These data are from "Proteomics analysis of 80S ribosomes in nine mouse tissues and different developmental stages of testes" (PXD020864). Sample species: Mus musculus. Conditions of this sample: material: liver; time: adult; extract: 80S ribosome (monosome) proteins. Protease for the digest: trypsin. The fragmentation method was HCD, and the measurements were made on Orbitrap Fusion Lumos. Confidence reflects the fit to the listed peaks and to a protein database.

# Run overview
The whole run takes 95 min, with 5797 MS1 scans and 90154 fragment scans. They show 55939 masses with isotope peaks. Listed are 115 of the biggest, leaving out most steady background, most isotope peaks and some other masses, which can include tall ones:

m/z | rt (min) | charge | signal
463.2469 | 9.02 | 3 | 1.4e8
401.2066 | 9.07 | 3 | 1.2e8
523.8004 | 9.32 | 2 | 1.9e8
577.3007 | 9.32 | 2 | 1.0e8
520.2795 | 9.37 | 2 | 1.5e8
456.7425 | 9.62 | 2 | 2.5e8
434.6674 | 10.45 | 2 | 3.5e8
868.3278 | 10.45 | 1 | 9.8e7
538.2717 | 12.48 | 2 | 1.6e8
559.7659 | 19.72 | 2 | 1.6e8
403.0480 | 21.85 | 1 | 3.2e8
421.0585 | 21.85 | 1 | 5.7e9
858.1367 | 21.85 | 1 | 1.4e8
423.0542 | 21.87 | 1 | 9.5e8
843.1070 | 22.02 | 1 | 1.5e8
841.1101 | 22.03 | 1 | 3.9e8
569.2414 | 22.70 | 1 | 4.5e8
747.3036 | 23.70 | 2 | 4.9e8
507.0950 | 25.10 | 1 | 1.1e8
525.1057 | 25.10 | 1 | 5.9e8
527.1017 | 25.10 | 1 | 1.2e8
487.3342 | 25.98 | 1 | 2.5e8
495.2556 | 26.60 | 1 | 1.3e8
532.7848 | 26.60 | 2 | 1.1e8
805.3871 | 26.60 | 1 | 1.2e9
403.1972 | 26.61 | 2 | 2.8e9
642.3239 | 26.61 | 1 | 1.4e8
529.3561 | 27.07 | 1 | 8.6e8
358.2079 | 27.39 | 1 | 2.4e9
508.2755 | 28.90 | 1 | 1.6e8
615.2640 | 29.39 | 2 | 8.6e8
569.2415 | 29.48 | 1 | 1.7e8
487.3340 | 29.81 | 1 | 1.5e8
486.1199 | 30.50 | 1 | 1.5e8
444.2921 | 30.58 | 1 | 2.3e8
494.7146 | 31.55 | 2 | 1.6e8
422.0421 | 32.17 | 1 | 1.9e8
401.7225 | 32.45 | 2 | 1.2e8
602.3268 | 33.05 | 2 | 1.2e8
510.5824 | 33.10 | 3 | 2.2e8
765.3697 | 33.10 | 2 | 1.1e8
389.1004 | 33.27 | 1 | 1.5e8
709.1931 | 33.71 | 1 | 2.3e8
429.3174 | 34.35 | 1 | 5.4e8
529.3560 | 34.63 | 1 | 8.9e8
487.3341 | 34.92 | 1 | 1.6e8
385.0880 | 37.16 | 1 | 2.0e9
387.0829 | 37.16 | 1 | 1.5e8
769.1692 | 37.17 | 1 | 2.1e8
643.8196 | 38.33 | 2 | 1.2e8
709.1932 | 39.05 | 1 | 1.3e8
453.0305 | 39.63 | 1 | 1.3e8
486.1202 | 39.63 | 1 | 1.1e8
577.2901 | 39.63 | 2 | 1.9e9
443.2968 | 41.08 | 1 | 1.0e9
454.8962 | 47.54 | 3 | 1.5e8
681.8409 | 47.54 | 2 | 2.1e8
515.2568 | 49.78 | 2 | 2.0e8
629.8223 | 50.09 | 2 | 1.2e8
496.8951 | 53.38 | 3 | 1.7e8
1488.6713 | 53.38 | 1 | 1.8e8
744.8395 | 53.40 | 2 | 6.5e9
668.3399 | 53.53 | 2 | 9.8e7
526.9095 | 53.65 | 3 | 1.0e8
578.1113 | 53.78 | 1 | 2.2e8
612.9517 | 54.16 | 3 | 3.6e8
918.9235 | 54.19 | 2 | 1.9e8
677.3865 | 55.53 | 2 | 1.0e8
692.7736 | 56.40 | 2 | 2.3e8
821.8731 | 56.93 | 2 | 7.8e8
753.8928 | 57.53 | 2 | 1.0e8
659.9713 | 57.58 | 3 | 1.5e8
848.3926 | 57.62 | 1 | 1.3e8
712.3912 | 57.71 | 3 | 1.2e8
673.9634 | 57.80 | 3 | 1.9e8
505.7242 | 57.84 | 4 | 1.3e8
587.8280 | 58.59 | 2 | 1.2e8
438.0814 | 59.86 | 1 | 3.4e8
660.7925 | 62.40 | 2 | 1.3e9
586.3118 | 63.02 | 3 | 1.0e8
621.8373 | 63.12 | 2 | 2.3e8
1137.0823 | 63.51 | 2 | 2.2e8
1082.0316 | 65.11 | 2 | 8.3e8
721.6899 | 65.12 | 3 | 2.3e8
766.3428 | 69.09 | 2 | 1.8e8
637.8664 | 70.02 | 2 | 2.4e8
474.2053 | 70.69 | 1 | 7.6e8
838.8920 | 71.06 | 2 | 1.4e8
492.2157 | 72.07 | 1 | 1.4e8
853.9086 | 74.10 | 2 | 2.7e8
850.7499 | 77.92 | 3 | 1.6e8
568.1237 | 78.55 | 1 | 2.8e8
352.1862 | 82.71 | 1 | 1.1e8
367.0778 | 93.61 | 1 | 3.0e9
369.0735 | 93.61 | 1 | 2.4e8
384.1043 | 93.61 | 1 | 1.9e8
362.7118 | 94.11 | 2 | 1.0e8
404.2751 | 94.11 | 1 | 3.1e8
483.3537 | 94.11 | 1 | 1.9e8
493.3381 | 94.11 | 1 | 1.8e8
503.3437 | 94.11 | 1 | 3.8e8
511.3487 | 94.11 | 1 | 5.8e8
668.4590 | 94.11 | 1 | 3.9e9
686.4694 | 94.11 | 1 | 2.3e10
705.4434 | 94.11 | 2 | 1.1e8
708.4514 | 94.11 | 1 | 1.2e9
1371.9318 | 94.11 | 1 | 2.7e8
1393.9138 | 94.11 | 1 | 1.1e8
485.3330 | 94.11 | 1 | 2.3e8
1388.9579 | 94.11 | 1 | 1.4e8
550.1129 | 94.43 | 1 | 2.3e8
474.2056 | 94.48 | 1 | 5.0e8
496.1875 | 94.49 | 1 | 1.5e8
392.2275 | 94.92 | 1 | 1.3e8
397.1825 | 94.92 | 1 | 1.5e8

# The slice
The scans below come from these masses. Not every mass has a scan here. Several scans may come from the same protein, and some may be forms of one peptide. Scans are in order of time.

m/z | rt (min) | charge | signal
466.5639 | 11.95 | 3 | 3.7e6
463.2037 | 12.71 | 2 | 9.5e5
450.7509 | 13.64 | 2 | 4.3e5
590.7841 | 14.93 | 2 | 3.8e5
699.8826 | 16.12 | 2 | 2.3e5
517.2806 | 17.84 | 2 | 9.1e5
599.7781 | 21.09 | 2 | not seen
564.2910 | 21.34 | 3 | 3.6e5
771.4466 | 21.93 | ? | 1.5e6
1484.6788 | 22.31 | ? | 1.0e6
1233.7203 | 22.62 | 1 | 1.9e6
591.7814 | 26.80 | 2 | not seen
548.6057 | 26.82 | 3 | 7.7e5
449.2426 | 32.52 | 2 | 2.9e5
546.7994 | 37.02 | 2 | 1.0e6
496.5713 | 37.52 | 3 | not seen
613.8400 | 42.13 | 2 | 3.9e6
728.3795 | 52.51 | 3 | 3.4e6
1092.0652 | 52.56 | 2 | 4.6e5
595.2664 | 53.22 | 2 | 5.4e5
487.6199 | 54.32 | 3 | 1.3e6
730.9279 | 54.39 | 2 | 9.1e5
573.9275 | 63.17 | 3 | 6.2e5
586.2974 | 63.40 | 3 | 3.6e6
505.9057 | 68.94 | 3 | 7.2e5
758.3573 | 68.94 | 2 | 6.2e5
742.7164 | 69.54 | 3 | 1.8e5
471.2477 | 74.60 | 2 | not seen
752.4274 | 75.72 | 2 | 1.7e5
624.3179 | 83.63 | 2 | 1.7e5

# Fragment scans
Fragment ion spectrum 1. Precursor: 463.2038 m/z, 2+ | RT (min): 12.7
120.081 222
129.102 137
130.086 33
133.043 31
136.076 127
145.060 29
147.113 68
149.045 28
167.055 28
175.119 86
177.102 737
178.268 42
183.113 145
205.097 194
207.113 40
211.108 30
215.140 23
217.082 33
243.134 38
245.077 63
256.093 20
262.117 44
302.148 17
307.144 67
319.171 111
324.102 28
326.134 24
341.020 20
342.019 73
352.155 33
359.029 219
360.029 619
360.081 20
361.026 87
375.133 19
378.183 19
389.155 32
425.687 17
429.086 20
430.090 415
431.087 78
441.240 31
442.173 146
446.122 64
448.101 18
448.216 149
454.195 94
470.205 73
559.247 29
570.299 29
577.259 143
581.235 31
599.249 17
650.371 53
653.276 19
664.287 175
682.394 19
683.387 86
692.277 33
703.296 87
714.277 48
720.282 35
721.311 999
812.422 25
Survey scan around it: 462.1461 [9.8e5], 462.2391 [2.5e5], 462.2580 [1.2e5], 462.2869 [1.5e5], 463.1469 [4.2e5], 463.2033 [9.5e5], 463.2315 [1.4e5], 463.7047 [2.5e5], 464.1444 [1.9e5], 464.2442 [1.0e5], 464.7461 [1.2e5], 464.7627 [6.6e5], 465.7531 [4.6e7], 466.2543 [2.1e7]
Fragment annotation: 175.119 (y1), 319.171 (y3), 448.216 (y4), 577.259 (y5), 664.287 (y6), 721.311 (y7), 205.097 (b2), 262.117 (b3), 302.148 (y3-NH3), 559.247 (y5-H2O), 703.296 (y7-H2O), 352.155 (y7-H2O^2), 425.687 (y8-H2O^2), 177.102 (a2), 454.195 (parent-H2O^2), 145.060 (int. GS), 217.082 (int. SE), 120.081 (F immonium)
Ranked matches:
1. GFGSEEGSR | 99%
From: RNA-binding protein 8A (Rbm8a, Q9CWZ3)

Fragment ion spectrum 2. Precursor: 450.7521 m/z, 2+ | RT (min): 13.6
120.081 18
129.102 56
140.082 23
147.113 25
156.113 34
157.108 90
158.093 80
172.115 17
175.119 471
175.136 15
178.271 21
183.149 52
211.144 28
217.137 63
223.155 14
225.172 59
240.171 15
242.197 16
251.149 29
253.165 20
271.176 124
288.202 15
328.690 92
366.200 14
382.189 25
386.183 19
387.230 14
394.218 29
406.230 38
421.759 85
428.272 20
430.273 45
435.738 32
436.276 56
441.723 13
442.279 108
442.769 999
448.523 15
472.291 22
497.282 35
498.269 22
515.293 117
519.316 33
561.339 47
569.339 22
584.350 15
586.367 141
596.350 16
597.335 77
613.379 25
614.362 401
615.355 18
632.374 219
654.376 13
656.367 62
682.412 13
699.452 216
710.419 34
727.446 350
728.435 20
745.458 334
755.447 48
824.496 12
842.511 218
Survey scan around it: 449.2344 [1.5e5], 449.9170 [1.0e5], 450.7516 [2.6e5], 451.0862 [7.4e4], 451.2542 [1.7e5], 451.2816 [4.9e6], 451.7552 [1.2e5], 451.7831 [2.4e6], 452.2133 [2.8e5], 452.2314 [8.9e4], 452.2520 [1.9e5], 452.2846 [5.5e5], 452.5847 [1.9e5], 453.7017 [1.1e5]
Fragment annotation: 147.113 (y1), 406.230 (y4), 519.316 (y5), 656.367 (y6), 328.690 (y6^2), 382.189 (b3), 129.102 (y1-H2O), 217.137 (a2)
Ranked matches:
1. MIHLASTK | 90%
From: 7-alpha-hydroxycholest-4-en-3-one 12-alpha-hydroxylase (Cyp8b1, O88962)
Likely co-fragmented peptide: RLASSVLR (2+), giving 175.119 (y1), 288.202 (y2), 515.293 (b5), 561.339 (y5), 614.362 (b6), 632.374 (y6), 727.446 (b7), 745.458 (y7)

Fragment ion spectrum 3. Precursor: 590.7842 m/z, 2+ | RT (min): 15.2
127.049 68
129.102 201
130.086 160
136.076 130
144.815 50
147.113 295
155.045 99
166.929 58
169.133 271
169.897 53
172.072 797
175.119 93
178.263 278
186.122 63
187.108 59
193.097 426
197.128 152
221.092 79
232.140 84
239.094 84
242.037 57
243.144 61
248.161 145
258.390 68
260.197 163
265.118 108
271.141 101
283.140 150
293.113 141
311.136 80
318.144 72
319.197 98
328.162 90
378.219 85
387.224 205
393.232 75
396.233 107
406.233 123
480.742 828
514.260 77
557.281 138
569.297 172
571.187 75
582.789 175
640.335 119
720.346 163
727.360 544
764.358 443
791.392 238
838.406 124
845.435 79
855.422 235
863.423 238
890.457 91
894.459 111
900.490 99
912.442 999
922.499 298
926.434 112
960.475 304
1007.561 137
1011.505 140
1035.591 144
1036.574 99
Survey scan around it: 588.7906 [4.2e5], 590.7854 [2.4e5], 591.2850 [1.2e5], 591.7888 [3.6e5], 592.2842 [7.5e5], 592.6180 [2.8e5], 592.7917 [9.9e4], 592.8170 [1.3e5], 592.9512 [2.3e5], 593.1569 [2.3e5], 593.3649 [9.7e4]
Fragment annotation: 147.113 (y1), 514.260 (y4), 764.358 (y6), 863.423 (y7), 960.475 (y8), 480.742 (y8^2), 221.092 (b2), 318.144 (b3), 129.102 (y1-H2O), 130.086 (y1-NH3), 193.097 (a2), 136.076 (Y immonium)
Ranked matches:
1. GYPVYSHTEK | 98%
From: Glycine N-acyltransferase (Glyat, Q91XE0)

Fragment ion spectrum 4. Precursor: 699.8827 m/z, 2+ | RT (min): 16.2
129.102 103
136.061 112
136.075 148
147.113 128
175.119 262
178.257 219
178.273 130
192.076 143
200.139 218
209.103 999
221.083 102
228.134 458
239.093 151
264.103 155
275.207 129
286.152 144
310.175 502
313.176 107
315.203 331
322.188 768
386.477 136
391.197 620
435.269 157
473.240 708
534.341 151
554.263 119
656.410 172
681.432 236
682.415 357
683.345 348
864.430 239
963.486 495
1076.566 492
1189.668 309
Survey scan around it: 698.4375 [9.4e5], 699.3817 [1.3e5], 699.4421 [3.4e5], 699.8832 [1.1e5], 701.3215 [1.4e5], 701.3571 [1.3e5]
Fragment annotation: 147.113 (y1), 275.207 (y2), 864.430 (y8), 963.486 (y9), 1076.566 (y10), 1189.668 (y11), 209.103 (b2), 322.188 (b3), 435.269 (b4), 534.341 (b5), 129.102 (y1-H2O), 473.240 (y9-H2O^2)
Ranked matches:
1. AHLIVANGMTDKK with an M+1 precursor | 99%
From: Very long chain fatty acid elongase 2 (Elovl2, Q9JLJ4)

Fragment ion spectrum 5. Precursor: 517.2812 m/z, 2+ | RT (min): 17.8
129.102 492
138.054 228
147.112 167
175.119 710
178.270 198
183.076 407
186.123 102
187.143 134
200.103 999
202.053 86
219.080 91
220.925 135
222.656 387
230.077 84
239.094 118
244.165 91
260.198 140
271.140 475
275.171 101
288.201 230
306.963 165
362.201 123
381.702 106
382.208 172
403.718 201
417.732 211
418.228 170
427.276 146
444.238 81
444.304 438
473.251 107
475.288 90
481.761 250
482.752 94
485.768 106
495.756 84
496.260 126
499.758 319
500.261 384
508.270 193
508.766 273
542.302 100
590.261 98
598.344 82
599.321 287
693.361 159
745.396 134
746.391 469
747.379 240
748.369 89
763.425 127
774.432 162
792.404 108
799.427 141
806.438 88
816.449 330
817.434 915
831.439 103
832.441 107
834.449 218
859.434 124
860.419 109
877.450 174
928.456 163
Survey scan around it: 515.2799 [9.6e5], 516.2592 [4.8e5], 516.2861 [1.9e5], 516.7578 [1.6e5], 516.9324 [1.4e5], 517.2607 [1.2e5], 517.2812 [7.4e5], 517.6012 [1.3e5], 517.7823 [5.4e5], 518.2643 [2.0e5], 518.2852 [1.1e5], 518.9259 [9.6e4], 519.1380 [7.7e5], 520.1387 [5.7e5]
Fragment annotation: 175.119 (y1), 288.201 (y2), 444.304 (y3), 763.425 (y6), 382.208 (y6^2), 834.449 (y7), 417.732 (y7^2), 481.761 (y8^2), 200.103 (b2), 271.140 (b3), 590.261 (b6), 859.434 (b8), 427.276 (y3-NH3), 542.302 (y4-NH3), 598.344 (y5-H2O), 599.321 (y5-NH3), 745.396 (y6-H2O), 746.391 (y6-NH3), 816.449 (y7-H2O), 817.434 (y7-NH3), 473.251 (y8-NH3^2), 183.076 (b2-NH3), 508.270 (parent-H2O^2), 508.766 (parent-NH3^2)
Ranked matches:
1. AQAFGDRIR | 99%
From: Apolipoprotein E (Apoe, P08226)

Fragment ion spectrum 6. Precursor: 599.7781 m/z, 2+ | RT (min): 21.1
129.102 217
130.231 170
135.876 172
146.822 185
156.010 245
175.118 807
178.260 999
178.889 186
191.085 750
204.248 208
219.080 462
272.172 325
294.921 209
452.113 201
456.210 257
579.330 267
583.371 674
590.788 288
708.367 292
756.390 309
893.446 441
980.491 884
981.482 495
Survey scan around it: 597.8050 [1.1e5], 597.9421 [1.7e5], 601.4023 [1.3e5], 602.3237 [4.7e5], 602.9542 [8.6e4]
Fragment annotation: 175.118 (y1), 579.330 (y4), 708.367 (y5), 893.446 (y7), 980.491 (y8), 219.080 (b2), 191.085 (a2)
Ranked matches:
1. M(ox)ASGQEYQIR | 99%
From: 7-alpha-hydroxycholest-4-en-3-one 12-alpha-hydroxylase (Cyp8b1, O88962)

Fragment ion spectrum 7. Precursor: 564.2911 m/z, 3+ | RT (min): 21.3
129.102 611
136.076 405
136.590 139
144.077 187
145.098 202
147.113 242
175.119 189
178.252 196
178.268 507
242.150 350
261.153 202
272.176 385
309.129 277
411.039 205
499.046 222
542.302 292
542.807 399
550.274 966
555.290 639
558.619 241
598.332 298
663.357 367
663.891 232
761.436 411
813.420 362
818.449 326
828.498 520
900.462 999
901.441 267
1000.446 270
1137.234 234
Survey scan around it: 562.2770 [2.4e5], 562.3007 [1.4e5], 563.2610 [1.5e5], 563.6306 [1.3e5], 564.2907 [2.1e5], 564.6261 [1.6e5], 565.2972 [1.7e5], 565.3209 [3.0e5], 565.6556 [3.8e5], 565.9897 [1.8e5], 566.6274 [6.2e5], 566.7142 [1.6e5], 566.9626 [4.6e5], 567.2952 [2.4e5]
Fragment annotation: 147.113 (y1), 261.153 (y2), 598.332 (y5), 813.420 (y7), 900.462 (y8), 309.129 (b2), 550.274 (b4), 663.357 (b5), 129.102 (y1-H2O), 144.077 (a1), 558.619 (parent-NH3^3)
Ranked matches:
1. (carb)-QHLQIQSSQSHLNK | 85%
2. none of these | 15%
From: Glycine N-acyltransferase (Glyat, Q91XE0)

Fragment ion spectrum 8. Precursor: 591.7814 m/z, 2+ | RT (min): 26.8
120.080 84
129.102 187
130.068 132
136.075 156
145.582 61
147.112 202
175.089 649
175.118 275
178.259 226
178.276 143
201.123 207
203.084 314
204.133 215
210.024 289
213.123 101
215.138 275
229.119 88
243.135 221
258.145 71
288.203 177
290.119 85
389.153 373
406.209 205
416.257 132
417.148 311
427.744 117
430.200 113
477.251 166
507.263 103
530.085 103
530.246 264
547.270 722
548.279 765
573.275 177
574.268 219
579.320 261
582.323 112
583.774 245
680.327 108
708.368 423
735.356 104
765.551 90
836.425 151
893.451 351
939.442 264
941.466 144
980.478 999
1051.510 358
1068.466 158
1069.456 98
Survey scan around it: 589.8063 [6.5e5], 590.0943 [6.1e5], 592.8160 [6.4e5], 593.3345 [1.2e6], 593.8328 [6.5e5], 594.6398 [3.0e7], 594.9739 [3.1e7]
Relative to scan 6, this peptide measures about 15.99 Da lighter. Shared peaks include that scan's y1, y4, y5, y7 and y8. Moved by the same mass: scan 6's b2 to 203.084.
Fragment annotation: 175.118 (y1), 288.203 (y2), 416.257 (y3), 579.320 (y4), 708.368 (y5), 836.425 (y6), 893.451 (y7), 980.478 (y8), 1051.510 (y9), 203.084 (b2), 290.119 (b3), 175.089 (a2), 136.075 (Y immonium)
Ranked matches:
1. MASGQEYQIR | 99%
From: 7-alpha-hydroxycholest-4-en-3-one 12-alpha-hydroxylase (Cyp8b1, O88962)

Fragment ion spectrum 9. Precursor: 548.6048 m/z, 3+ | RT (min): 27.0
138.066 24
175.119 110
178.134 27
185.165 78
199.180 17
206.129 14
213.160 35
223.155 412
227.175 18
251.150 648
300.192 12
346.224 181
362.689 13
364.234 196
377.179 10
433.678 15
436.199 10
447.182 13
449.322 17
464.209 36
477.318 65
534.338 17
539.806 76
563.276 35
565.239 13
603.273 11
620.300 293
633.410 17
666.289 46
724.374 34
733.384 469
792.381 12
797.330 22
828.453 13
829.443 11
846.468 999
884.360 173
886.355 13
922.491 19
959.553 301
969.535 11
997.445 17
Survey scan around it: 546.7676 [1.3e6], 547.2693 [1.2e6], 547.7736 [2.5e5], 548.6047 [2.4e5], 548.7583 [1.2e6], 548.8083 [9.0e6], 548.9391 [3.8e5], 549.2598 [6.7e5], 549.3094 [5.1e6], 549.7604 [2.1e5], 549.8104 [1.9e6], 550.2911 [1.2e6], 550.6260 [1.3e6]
Fragment annotation: 175.119 (y1), 724.374 (y6), 362.689 (y6^2), 792.381 (b7)
Ranked matches:
1. RWGFGTSQPSHEVR | 60%
2. none of these | 40%
From: 7-alpha-hydroxycholest-4-en-3-one 12-alpha-hydroxylase (Cyp8b1, O88962), if the peptide is right
Likely co-fragmented peptide: HLIIGVSSDR (2+), giving 251.150 (b2), 364.234 (b3), 377.179 (y3), 464.209 (y4), 477.318 (b4), 534.338 (b5), 563.276 (y5), 620.300 (y6), 633.410 (b6), 733.384 (y7), 846.468 (y8), 959.553 (y9)

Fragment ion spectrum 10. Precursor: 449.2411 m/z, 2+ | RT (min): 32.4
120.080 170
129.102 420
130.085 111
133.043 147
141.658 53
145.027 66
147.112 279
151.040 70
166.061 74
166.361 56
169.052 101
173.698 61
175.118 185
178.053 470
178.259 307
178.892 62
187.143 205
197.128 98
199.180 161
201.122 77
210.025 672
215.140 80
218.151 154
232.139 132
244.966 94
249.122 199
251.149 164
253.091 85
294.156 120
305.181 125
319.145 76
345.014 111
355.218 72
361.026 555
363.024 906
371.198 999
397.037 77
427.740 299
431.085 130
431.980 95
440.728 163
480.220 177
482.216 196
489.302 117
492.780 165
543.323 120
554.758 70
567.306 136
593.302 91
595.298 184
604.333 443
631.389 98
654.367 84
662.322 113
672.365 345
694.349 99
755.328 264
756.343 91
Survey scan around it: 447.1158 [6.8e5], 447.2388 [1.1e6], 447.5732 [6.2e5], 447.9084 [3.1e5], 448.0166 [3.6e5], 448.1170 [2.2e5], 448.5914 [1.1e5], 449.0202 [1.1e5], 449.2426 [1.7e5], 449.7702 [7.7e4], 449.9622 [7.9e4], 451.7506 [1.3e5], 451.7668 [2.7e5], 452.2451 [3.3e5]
Fragment annotation: 147.112 (y1), 218.151 (y2), 305.181 (y3), 489.302 (y5), 604.333 (y6), 371.198 (y7^2), 294.156 (b2), 480.220 (b4), 593.302 (b5), 130.085 (y1-NH3), 201.122 (y2-NH3), 662.322 (b6-H2O), 129.102 (a1), 440.728 (parent-NH3^2)
Ranked matches:
1. (carb)-LHDALSAK | 85%
2. none of these | 15%
From: Fumarate hydratase, mitochondrial (Fh, P97807)

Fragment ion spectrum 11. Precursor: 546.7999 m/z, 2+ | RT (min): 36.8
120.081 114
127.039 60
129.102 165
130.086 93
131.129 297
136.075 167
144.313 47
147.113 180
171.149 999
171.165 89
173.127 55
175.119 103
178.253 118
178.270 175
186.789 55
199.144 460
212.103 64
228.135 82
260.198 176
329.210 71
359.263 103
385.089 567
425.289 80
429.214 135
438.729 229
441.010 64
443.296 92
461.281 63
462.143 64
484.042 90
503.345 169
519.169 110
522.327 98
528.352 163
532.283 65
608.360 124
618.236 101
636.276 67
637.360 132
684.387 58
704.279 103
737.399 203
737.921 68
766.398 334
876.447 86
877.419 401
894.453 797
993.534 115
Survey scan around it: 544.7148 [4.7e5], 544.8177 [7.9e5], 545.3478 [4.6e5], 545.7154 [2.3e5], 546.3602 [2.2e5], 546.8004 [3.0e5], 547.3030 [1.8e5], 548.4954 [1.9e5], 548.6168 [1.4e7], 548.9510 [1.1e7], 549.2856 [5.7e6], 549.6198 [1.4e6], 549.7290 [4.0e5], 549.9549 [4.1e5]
Fragment annotation: 147.113 (y1), 260.198 (y2), 359.263 (y3), 522.327 (y4), 637.360 (y5), 766.398 (y6), 894.453 (y7), 993.534 (y8), 199.144 (b2), 129.102 (y1-H2O), 130.086 (y1-NH3), 876.447 (y7-H2O), 877.419 (y7-NH3), 438.729 (y7-H2O^2), 171.149 (a2), 228.135 (int. VQ), 136.075 (Y immonium)
Ranked matches:
1. VVQEDYVLK | 99%
From: 7-alpha-hydroxycholest-4-en-3-one 12-alpha-hydroxylase (Cyp8b1, O88962)

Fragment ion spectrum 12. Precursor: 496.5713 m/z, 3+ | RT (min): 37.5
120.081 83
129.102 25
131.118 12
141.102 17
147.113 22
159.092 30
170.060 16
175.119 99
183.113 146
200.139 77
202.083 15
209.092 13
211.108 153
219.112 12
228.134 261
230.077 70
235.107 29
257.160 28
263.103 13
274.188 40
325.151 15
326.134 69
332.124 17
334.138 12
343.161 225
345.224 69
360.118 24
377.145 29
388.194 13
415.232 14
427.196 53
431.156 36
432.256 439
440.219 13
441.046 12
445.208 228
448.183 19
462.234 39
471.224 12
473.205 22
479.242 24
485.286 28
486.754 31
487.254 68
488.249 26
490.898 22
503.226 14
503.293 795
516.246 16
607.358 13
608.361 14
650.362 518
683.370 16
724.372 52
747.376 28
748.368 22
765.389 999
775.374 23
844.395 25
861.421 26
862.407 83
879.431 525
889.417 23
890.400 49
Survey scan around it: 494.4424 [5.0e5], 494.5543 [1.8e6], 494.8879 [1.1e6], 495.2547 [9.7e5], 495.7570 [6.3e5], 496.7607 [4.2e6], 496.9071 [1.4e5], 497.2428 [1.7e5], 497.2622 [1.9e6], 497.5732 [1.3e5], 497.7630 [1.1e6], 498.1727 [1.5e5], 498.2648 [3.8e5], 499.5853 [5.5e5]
Fragment annotation: 175.119 (y1), 274.188 (y2), 724.372 (y6), 257.160 (y2-NH3), 490.898 (parent-NH3^3), 120.081 (F immonium), 159.092 (W immonium)
Ranked matches:
1. WGFGTSQPSHEVR | 90%
From: 7-alpha-hydroxycholest-4-en-3-one 12-alpha-hydroxylase (Cyp8b1, O88962)
Likely co-fragmented peptide: LNDFASAVR (2+), giving 228.134 (b2), 343.161 (b3), 345.224 (y3), 432.256 (y4), 503.293 (y5), 650.362 (y6), 765.389 (y7), 879.431 (y8)

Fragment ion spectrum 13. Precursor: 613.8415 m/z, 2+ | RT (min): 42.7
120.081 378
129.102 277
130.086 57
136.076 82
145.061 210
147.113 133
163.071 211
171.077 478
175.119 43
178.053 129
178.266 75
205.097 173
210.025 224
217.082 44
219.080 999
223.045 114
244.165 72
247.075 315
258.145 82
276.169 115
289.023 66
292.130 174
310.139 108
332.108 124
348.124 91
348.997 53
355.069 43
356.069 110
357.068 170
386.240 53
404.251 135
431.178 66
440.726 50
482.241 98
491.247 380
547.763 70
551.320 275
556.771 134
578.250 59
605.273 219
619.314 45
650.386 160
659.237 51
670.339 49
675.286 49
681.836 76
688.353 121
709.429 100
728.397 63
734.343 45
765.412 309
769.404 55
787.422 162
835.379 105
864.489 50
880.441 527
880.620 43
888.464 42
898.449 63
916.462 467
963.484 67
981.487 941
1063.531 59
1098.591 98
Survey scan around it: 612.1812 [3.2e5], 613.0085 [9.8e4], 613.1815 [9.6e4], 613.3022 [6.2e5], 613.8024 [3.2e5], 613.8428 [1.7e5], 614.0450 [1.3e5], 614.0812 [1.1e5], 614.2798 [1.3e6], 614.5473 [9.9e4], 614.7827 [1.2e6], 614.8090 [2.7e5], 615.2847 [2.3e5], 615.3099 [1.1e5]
Fragment annotation: 147.113 (y1), 864.489 (y8), 1098.591 (y10), 129.102 (y1-H2O), 130.086 (y1-NH3), 1063.531 (b10-NH3), 120.081 (F immonium)
Ranked matches:
1. KSFTFTPSALK | 90%
From: 7-alpha-hydroxycholest-4-en-3-one 12-alpha-hydroxylase (Cyp8b1, O88962)
Likely co-fragmented peptide: DMTDDVFKEK (2+), giving 247.075 (b2), 348.124 (b3), 404.251 (y3), 551.320 (y4), 650.386 (y5), 765.412 (y6), 880.441 (y7), 981.487 (y8)

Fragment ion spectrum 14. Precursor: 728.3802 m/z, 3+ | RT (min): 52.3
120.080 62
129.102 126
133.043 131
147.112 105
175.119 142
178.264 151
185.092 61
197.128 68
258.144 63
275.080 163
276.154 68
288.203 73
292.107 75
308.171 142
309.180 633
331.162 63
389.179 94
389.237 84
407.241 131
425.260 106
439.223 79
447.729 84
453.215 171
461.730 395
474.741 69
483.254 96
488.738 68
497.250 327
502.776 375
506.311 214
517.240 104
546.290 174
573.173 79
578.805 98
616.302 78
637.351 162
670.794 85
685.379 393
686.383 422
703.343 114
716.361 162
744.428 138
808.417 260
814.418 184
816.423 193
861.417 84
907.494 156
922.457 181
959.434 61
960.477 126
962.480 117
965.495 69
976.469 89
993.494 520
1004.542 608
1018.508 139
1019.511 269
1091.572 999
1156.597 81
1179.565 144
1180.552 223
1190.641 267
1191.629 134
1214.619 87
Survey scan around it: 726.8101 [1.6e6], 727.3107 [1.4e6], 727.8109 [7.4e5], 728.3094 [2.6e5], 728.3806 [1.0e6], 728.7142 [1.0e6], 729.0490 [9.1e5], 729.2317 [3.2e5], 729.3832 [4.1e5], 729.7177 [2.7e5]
Fragment annotation: 147.112 (y1), 276.154 (y2), 389.237 (y3), 744.428 (y6), 907.494 (y7), 1004.542 (y8), 502.776 (y8^2), 1091.572 (y9), 546.290 (y9^2), 1190.641 (y10), 308.171 (b3), 407.241 (b4), 506.311 (b5), 637.351 (b6), 808.417 (b8), 922.457 (b9), 461.730 (b9^2), 993.494 (b10), 497.250 (b10^2), 129.102 (y1-H2O), 258.144 (y2-H2O), 453.215 (b9-NH3^2), 976.469 (b10-NH3), 488.738 (b10-NH3^2), 965.495 (a10), 185.092 (int. SP), 389.179 (int. PYQ), 517.240 (int. PYQQ)
Ranked matches:
1. LGHVVMGNNAVSPYQQVIEK | 99%
From: Eukaryotic translation initiation factor 3 subunit E (Eif3e, P60229)

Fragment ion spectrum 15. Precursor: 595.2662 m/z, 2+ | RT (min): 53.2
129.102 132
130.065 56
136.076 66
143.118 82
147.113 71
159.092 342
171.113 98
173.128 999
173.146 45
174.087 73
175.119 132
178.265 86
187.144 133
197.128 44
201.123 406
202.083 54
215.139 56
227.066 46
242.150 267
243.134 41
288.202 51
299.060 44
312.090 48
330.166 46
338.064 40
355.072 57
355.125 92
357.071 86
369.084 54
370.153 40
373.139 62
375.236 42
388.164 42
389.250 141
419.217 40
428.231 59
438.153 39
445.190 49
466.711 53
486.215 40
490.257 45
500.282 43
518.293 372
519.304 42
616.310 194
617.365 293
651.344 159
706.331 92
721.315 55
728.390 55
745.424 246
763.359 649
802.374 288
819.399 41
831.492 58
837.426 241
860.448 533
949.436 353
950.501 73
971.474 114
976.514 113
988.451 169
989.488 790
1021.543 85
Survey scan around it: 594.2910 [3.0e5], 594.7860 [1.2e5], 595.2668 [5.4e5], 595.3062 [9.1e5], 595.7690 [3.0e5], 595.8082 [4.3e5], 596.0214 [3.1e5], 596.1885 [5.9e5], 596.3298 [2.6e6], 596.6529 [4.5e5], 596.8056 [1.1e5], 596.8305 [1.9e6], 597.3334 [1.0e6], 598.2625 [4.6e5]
Fragment annotation: 147.113 (y1), 616.310 (y5), 802.374 (y7), 988.451 (y8), 202.083 (b2), 388.164 (b3), 129.102 (y1-H2O), 486.215 (y8-NH3^2), 370.153 (b3-H2O), 174.087 (a2), 159.092 (W immonium)
Ranked matches:
1. NSWGEPWGEK | 90%
From: Cathepsin Z (Ctsz, Q9WUU7)
Likely co-fragmented peptide: SLEDQVETLR (2+), giving 175.119 (y1), 201.123 (b2), 288.202 (y2), 330.166 (b3), 389.250 (y3), 445.190 (b4), 518.293 (y4), 617.365 (y5), 745.424 (y6), 860.448 (y7), 989.488 (y8)

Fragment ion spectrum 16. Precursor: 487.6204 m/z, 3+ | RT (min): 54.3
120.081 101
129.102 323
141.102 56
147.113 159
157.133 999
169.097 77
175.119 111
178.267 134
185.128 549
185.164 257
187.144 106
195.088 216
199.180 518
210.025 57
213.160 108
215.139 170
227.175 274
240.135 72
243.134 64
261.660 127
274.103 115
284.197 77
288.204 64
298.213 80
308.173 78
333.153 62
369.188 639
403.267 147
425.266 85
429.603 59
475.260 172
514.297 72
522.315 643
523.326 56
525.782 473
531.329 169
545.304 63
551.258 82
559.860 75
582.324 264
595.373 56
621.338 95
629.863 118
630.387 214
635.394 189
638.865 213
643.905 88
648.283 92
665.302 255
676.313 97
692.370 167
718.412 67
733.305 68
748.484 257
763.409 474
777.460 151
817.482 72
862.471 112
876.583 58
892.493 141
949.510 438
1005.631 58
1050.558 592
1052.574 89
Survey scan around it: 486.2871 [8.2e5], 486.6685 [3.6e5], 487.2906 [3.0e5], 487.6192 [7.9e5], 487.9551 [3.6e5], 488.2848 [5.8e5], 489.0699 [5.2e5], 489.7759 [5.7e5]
Fragment annotation: 147.113 (y1), 403.267 (y4), 531.329 (y5), 630.387 (y6), 777.460 (y7), 892.493 (y8), 949.510 (y9), 475.260 (y9^2), 1050.558 (y10), 525.782 (y10^2), 582.324 (y11^2), 638.865 (y12^2), 185.128 (b2), 298.213 (b3), 129.102 (y1-H2O), 514.297 (y5-NH3), 629.863 (y12-H2O^2), 157.133 (a2), 187.144 (int. LT-CO), 199.180 (int. LL-CO), 215.139 (int. LT), 227.175 (int. LL), 274.103 (int. TGD), 120.081 (F immonium)
Ranked matches:
1. ALLLTGDFVQAGKK | 99%
From: Large ribosomal subunit protein mL46 (Mrpl46, Q9EQI8)
Likely co-fragmented peptide: GHLENNPALEKLLPHIR (4+), giving 175.119 (y1), 195.088 (b2), 288.204 (y2), 308.173 (b3), 522.315 (y4), 551.258 (b5), 635.394 (y5), 665.302 (b6), 748.484 (y6), 876.583 (y7)

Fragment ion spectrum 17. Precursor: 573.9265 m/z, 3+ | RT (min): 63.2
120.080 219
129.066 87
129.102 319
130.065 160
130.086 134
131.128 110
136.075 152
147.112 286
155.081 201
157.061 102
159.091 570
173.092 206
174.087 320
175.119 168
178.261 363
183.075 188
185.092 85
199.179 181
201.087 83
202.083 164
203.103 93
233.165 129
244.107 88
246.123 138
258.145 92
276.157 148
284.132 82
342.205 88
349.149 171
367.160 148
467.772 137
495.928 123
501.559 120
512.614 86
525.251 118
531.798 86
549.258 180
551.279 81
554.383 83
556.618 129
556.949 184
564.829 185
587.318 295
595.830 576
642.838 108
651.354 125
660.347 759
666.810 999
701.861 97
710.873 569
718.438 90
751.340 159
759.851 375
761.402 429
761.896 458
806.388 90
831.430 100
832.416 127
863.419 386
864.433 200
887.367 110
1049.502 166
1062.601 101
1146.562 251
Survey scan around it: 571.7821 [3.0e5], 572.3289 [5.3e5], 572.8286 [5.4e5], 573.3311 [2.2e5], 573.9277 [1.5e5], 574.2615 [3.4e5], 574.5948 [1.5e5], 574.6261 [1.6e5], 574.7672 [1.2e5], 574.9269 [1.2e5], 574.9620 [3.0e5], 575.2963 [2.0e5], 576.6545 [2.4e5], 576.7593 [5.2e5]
Fragment annotation: 175.119 (y1), 549.258 (y4), 806.388 (y6), 863.419 (y7), 1049.502 (y8), 525.251 (y8^2), 1146.562 (y9), 666.810 (y11^2), 759.851 (y12^2), 202.083 (b2), 751.340 (y12-NH3^2), 174.087 (a2), 159.091 (W immonium)
Ranked matches:
1. NSWGEPWGEKGWMR | 99%
From: Cathepsin Z (Ctsz, Q9WUU7)

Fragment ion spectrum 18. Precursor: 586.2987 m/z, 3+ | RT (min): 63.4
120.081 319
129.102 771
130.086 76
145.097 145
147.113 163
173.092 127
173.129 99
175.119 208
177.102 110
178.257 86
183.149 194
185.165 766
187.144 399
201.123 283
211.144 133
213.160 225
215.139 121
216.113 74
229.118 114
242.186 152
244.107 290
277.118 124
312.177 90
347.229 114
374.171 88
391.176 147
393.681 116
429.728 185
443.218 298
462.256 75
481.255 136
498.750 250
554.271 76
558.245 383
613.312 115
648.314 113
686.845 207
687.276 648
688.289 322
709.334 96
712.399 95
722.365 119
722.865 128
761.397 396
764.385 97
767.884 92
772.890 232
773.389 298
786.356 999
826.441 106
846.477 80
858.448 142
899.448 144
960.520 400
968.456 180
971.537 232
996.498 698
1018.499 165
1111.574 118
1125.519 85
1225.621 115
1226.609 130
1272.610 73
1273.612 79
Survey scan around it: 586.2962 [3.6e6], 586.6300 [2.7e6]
Fragment annotation: 175.119 (y1), 312.177 (y2), 443.218 (y3), 558.245 (y4), 786.356 (y6), 393.681 (y6^2), 899.448 (y7), 996.498 (y8), 498.750 (y8^2), 1272.610 (y10), 242.186 (b2), 761.397 (b6), 858.448 (b7), 429.728 (b7^2), 971.537 (b8), 554.271 (y9-H2O^2), 183.149 (int. PI-CO), 201.123 (int. VE-CO), 211.144 (int. PI), 216.113 (int. GW-CO), 229.118 (int. VE), 244.107 (int. GW), 277.118 (int. FE), 374.171 (int. FEP), 391.176 (int. GWF), 120.081 (F immonium), 1273.612 (y10 isotope)
Ranked matches:
1. LKGWFEPIVEDMHR | 99%
From: Apolipoprotein E (Apoe, P08226)
Likely co-fragmented peptide: VITAFNDGLNHLDSLK (3+), giving 147.113 (y1), 213.160 (b2), 347.229 (y3), 462.256 (y4), 712.399 (y6), 826.441 (y7), 1111.574 (y10), 1225.621 (y11)

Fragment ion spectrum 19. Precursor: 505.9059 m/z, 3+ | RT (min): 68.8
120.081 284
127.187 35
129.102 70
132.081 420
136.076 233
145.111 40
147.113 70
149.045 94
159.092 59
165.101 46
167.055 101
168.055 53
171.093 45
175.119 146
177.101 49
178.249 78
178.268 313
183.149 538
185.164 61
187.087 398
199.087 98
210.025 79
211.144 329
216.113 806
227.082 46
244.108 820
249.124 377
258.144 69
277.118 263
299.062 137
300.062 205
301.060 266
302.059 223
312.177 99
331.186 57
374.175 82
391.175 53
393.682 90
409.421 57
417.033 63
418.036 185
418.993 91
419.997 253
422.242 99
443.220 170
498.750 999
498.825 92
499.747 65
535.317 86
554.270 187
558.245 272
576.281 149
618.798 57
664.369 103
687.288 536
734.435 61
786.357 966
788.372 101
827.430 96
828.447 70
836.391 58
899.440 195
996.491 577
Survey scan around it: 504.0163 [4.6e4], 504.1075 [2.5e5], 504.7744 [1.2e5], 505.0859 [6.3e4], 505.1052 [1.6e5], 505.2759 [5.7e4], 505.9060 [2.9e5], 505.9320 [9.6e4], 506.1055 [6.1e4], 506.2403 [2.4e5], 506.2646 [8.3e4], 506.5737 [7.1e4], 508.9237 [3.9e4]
Compared with scan 18, this peptide measures about 241.18 Da lighter. Shared peaks include scan 18's y2, y3, y4, y6, y6^2, y7, y8 and y8^2.
Fragment annotation: 175.119 (y1), 312.177 (y2), 443.220 (y3), 558.245 (y4), 687.288 (y5), 786.357 (y6), 393.682 (y6^2), 899.440 (y7), 996.491 (y8), 498.750 (y8^2), 244.108 (b2), 391.175 (b3), 554.270 (y9-H2O^2), 216.113 (a2), 183.149 (int. PI-CO), 211.144 (int. PI), 249.124 (int. FE-CO), 277.118 (int. FE), 120.081 (F immonium), 159.092 (W immonium)
Ranked matches:
1. GWFEPIVEDMHR | 99%
From: Apolipoprotein E (Apoe, P08226)

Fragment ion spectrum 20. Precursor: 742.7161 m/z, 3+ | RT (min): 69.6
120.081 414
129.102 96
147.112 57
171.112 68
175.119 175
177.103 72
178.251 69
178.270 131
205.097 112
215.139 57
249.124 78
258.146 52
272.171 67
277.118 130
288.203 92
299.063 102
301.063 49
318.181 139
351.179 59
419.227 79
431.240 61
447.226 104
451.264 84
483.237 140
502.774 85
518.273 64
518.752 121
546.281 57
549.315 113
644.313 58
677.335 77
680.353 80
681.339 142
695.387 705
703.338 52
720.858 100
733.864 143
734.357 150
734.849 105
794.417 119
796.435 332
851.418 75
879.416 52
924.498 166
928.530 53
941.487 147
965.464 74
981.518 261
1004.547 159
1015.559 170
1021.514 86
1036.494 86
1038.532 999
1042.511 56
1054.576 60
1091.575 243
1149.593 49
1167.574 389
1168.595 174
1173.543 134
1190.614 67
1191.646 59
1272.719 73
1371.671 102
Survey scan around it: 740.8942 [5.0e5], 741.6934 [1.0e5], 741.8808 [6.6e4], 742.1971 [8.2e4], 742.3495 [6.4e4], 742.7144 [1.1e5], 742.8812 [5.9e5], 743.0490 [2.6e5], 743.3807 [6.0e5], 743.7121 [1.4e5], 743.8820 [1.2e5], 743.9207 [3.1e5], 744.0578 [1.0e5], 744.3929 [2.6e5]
Fragment annotation: no assignments
Ranked matches: none found

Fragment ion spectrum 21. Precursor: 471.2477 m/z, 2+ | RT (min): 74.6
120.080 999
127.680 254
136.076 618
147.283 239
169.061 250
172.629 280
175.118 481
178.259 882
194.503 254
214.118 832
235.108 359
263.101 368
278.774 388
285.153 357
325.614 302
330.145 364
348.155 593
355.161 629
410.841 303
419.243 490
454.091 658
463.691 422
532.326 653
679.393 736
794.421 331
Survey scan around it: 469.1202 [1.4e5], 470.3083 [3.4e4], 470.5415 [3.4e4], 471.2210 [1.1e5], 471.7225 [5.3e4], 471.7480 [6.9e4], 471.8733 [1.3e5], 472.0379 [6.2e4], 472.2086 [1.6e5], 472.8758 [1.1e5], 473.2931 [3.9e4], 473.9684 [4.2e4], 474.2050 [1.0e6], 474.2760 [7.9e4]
Fragment annotation: 175.118 (y1), 419.243 (y3), 532.326 (y4), 679.393 (y5), 794.421 (y6), 263.101 (b2), 235.108 (a2), 120.080 (F immonium)
Ranked matches:
1. FDFLFPR | 99%
From: 7-alpha-hydroxycholest-4-en-3-one 12-alpha-hydroxylase (Cyp8b1, O88962)

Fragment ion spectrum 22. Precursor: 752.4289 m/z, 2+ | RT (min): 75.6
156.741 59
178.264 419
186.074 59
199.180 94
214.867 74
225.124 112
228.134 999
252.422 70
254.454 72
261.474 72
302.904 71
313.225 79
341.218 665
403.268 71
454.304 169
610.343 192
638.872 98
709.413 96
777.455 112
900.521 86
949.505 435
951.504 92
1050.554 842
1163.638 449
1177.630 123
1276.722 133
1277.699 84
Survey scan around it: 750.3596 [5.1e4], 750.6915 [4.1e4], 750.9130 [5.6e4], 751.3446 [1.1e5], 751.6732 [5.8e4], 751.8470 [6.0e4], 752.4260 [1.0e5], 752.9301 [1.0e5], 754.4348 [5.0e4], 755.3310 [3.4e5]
Fragment annotation: 403.268 (y4), 777.455 (y7), 949.505 (y9), 1050.554 (y10), 1163.638 (y11), 1276.722 (y12), 638.872 (y12^2), 228.134 (b2), 341.218 (b3), 454.304 (b4), 313.225 (a3)
Ranked matches:
1. (carb)-ALLLTGDFVQAGKK | 35%
2. none of these | 65%
From: Large ribosomal subunit protein mL46 (Mrpl46, Q9EQI8), if the peptide is right

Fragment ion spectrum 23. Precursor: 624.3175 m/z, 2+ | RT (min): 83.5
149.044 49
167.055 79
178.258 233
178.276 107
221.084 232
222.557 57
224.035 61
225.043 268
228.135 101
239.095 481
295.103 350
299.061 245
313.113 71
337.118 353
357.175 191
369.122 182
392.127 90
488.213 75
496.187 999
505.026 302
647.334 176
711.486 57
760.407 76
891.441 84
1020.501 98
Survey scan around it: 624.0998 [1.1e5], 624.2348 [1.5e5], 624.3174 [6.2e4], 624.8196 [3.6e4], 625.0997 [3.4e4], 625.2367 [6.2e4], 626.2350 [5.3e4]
Fragment annotation: 647.334 (y7), 760.407 (y8), 1020.501 (y10), 228.135 (b2), 357.175 (b3), 488.213 (b4)
Ranked matches:
1. (carb)-AIEMLGGELGSK | 40%
2. none of these | 60%
From: Fumarate hydratase, mitochondrial (Fh, P97807), if the peptide is right

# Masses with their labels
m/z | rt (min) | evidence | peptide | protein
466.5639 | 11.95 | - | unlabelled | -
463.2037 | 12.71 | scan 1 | GFGSEEGSR | Rbm8a
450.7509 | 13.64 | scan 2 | MIHLASTK | Cyp8b1
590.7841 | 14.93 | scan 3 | GYPVYSHTEK | Glyat
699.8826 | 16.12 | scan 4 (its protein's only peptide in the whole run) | AHLIVANGMTDKK with an M+1 precursor | Elovl2 (rests on one peptide)
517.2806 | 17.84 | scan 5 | AQAFGDRIR | Apoe
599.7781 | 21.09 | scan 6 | M(ox)ASGQEYQIR | Cyp8b1
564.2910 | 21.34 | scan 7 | (carb)-QHLQIQSSQSHLNK | Glyat
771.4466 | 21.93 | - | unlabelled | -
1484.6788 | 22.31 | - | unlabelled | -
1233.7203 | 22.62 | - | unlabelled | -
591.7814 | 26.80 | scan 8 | MASGQEYQIR | Cyp8b1
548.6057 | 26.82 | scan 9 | RWGFGTSQPSHEVR (uncertain) | Cyp8b1, if the peptide is right
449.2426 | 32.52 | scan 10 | (carb)-LHDALSAK | Fh
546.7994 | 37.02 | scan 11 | VVQEDYVLK | Cyp8b1
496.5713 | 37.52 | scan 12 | WGFGTSQPSHEVR | Cyp8b1
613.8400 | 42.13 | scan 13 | KSFTFTPSALK | Cyp8b1
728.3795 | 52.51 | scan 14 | LGHVVMGNNAVSPYQQVIEK | Eif3e
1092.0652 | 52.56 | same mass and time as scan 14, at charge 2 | LGHVVMGNNAVSPYQQVIEK | Eif3e
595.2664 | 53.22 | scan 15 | NSWGEPWGEK | Ctsz
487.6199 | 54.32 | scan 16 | ALLLTGDFVQAGKK | Mrpl46
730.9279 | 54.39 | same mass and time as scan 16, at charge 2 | ALLLTGDFVQAGKK | Mrpl46
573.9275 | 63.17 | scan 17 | NSWGEPWGEKGWMR | Ctsz
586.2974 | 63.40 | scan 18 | LKGWFEPIVEDMHR | Apoe
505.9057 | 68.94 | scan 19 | GWFEPIVEDMHR | Apoe
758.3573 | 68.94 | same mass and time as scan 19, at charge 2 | GWFEPIVEDMHR | Apoe
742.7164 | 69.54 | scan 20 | unlabelled | -
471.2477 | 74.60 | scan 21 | FDFLFPR | Cyp8b1
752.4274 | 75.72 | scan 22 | (carb)-ALLLTGDFVQAGKK (only a guess) | Mrpl46, if the peptide is right
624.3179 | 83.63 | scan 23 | (carb)-AIEMLGGELGSK (only a guess) | Fh, if the peptide is right

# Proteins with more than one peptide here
- Scans 2, 6, 8, 11, 12, 13 and 21: 6 peptides of 7-alpha-hydroxycholest-4-en-3-one 12-alpha-hydroxylase (Cyp8b1, O88962). These scans cover residues 121-128, 208-214, 324-334, 358-376 and 479-491 of its 500 residues. Scan 9 may belong here too.
- Scans 3 and 7: 2 peptides of Glycine N-acyltransferase (Glyat, Q91XE0). These scans cover residues 100-113 and 258-267 of its 296 residues.
- Scans 5, 18 and 19: 3 peptides of Apolipoprotein E (Apoe, P08226). These scans cover residues 217-225 and 271-284 of its 311 residues.
- Scans 15 and 17: 2 peptides of Cathepsin Z (Ctsz, Q9WUU7). These scans cover residues 264-277 of its 306 residues.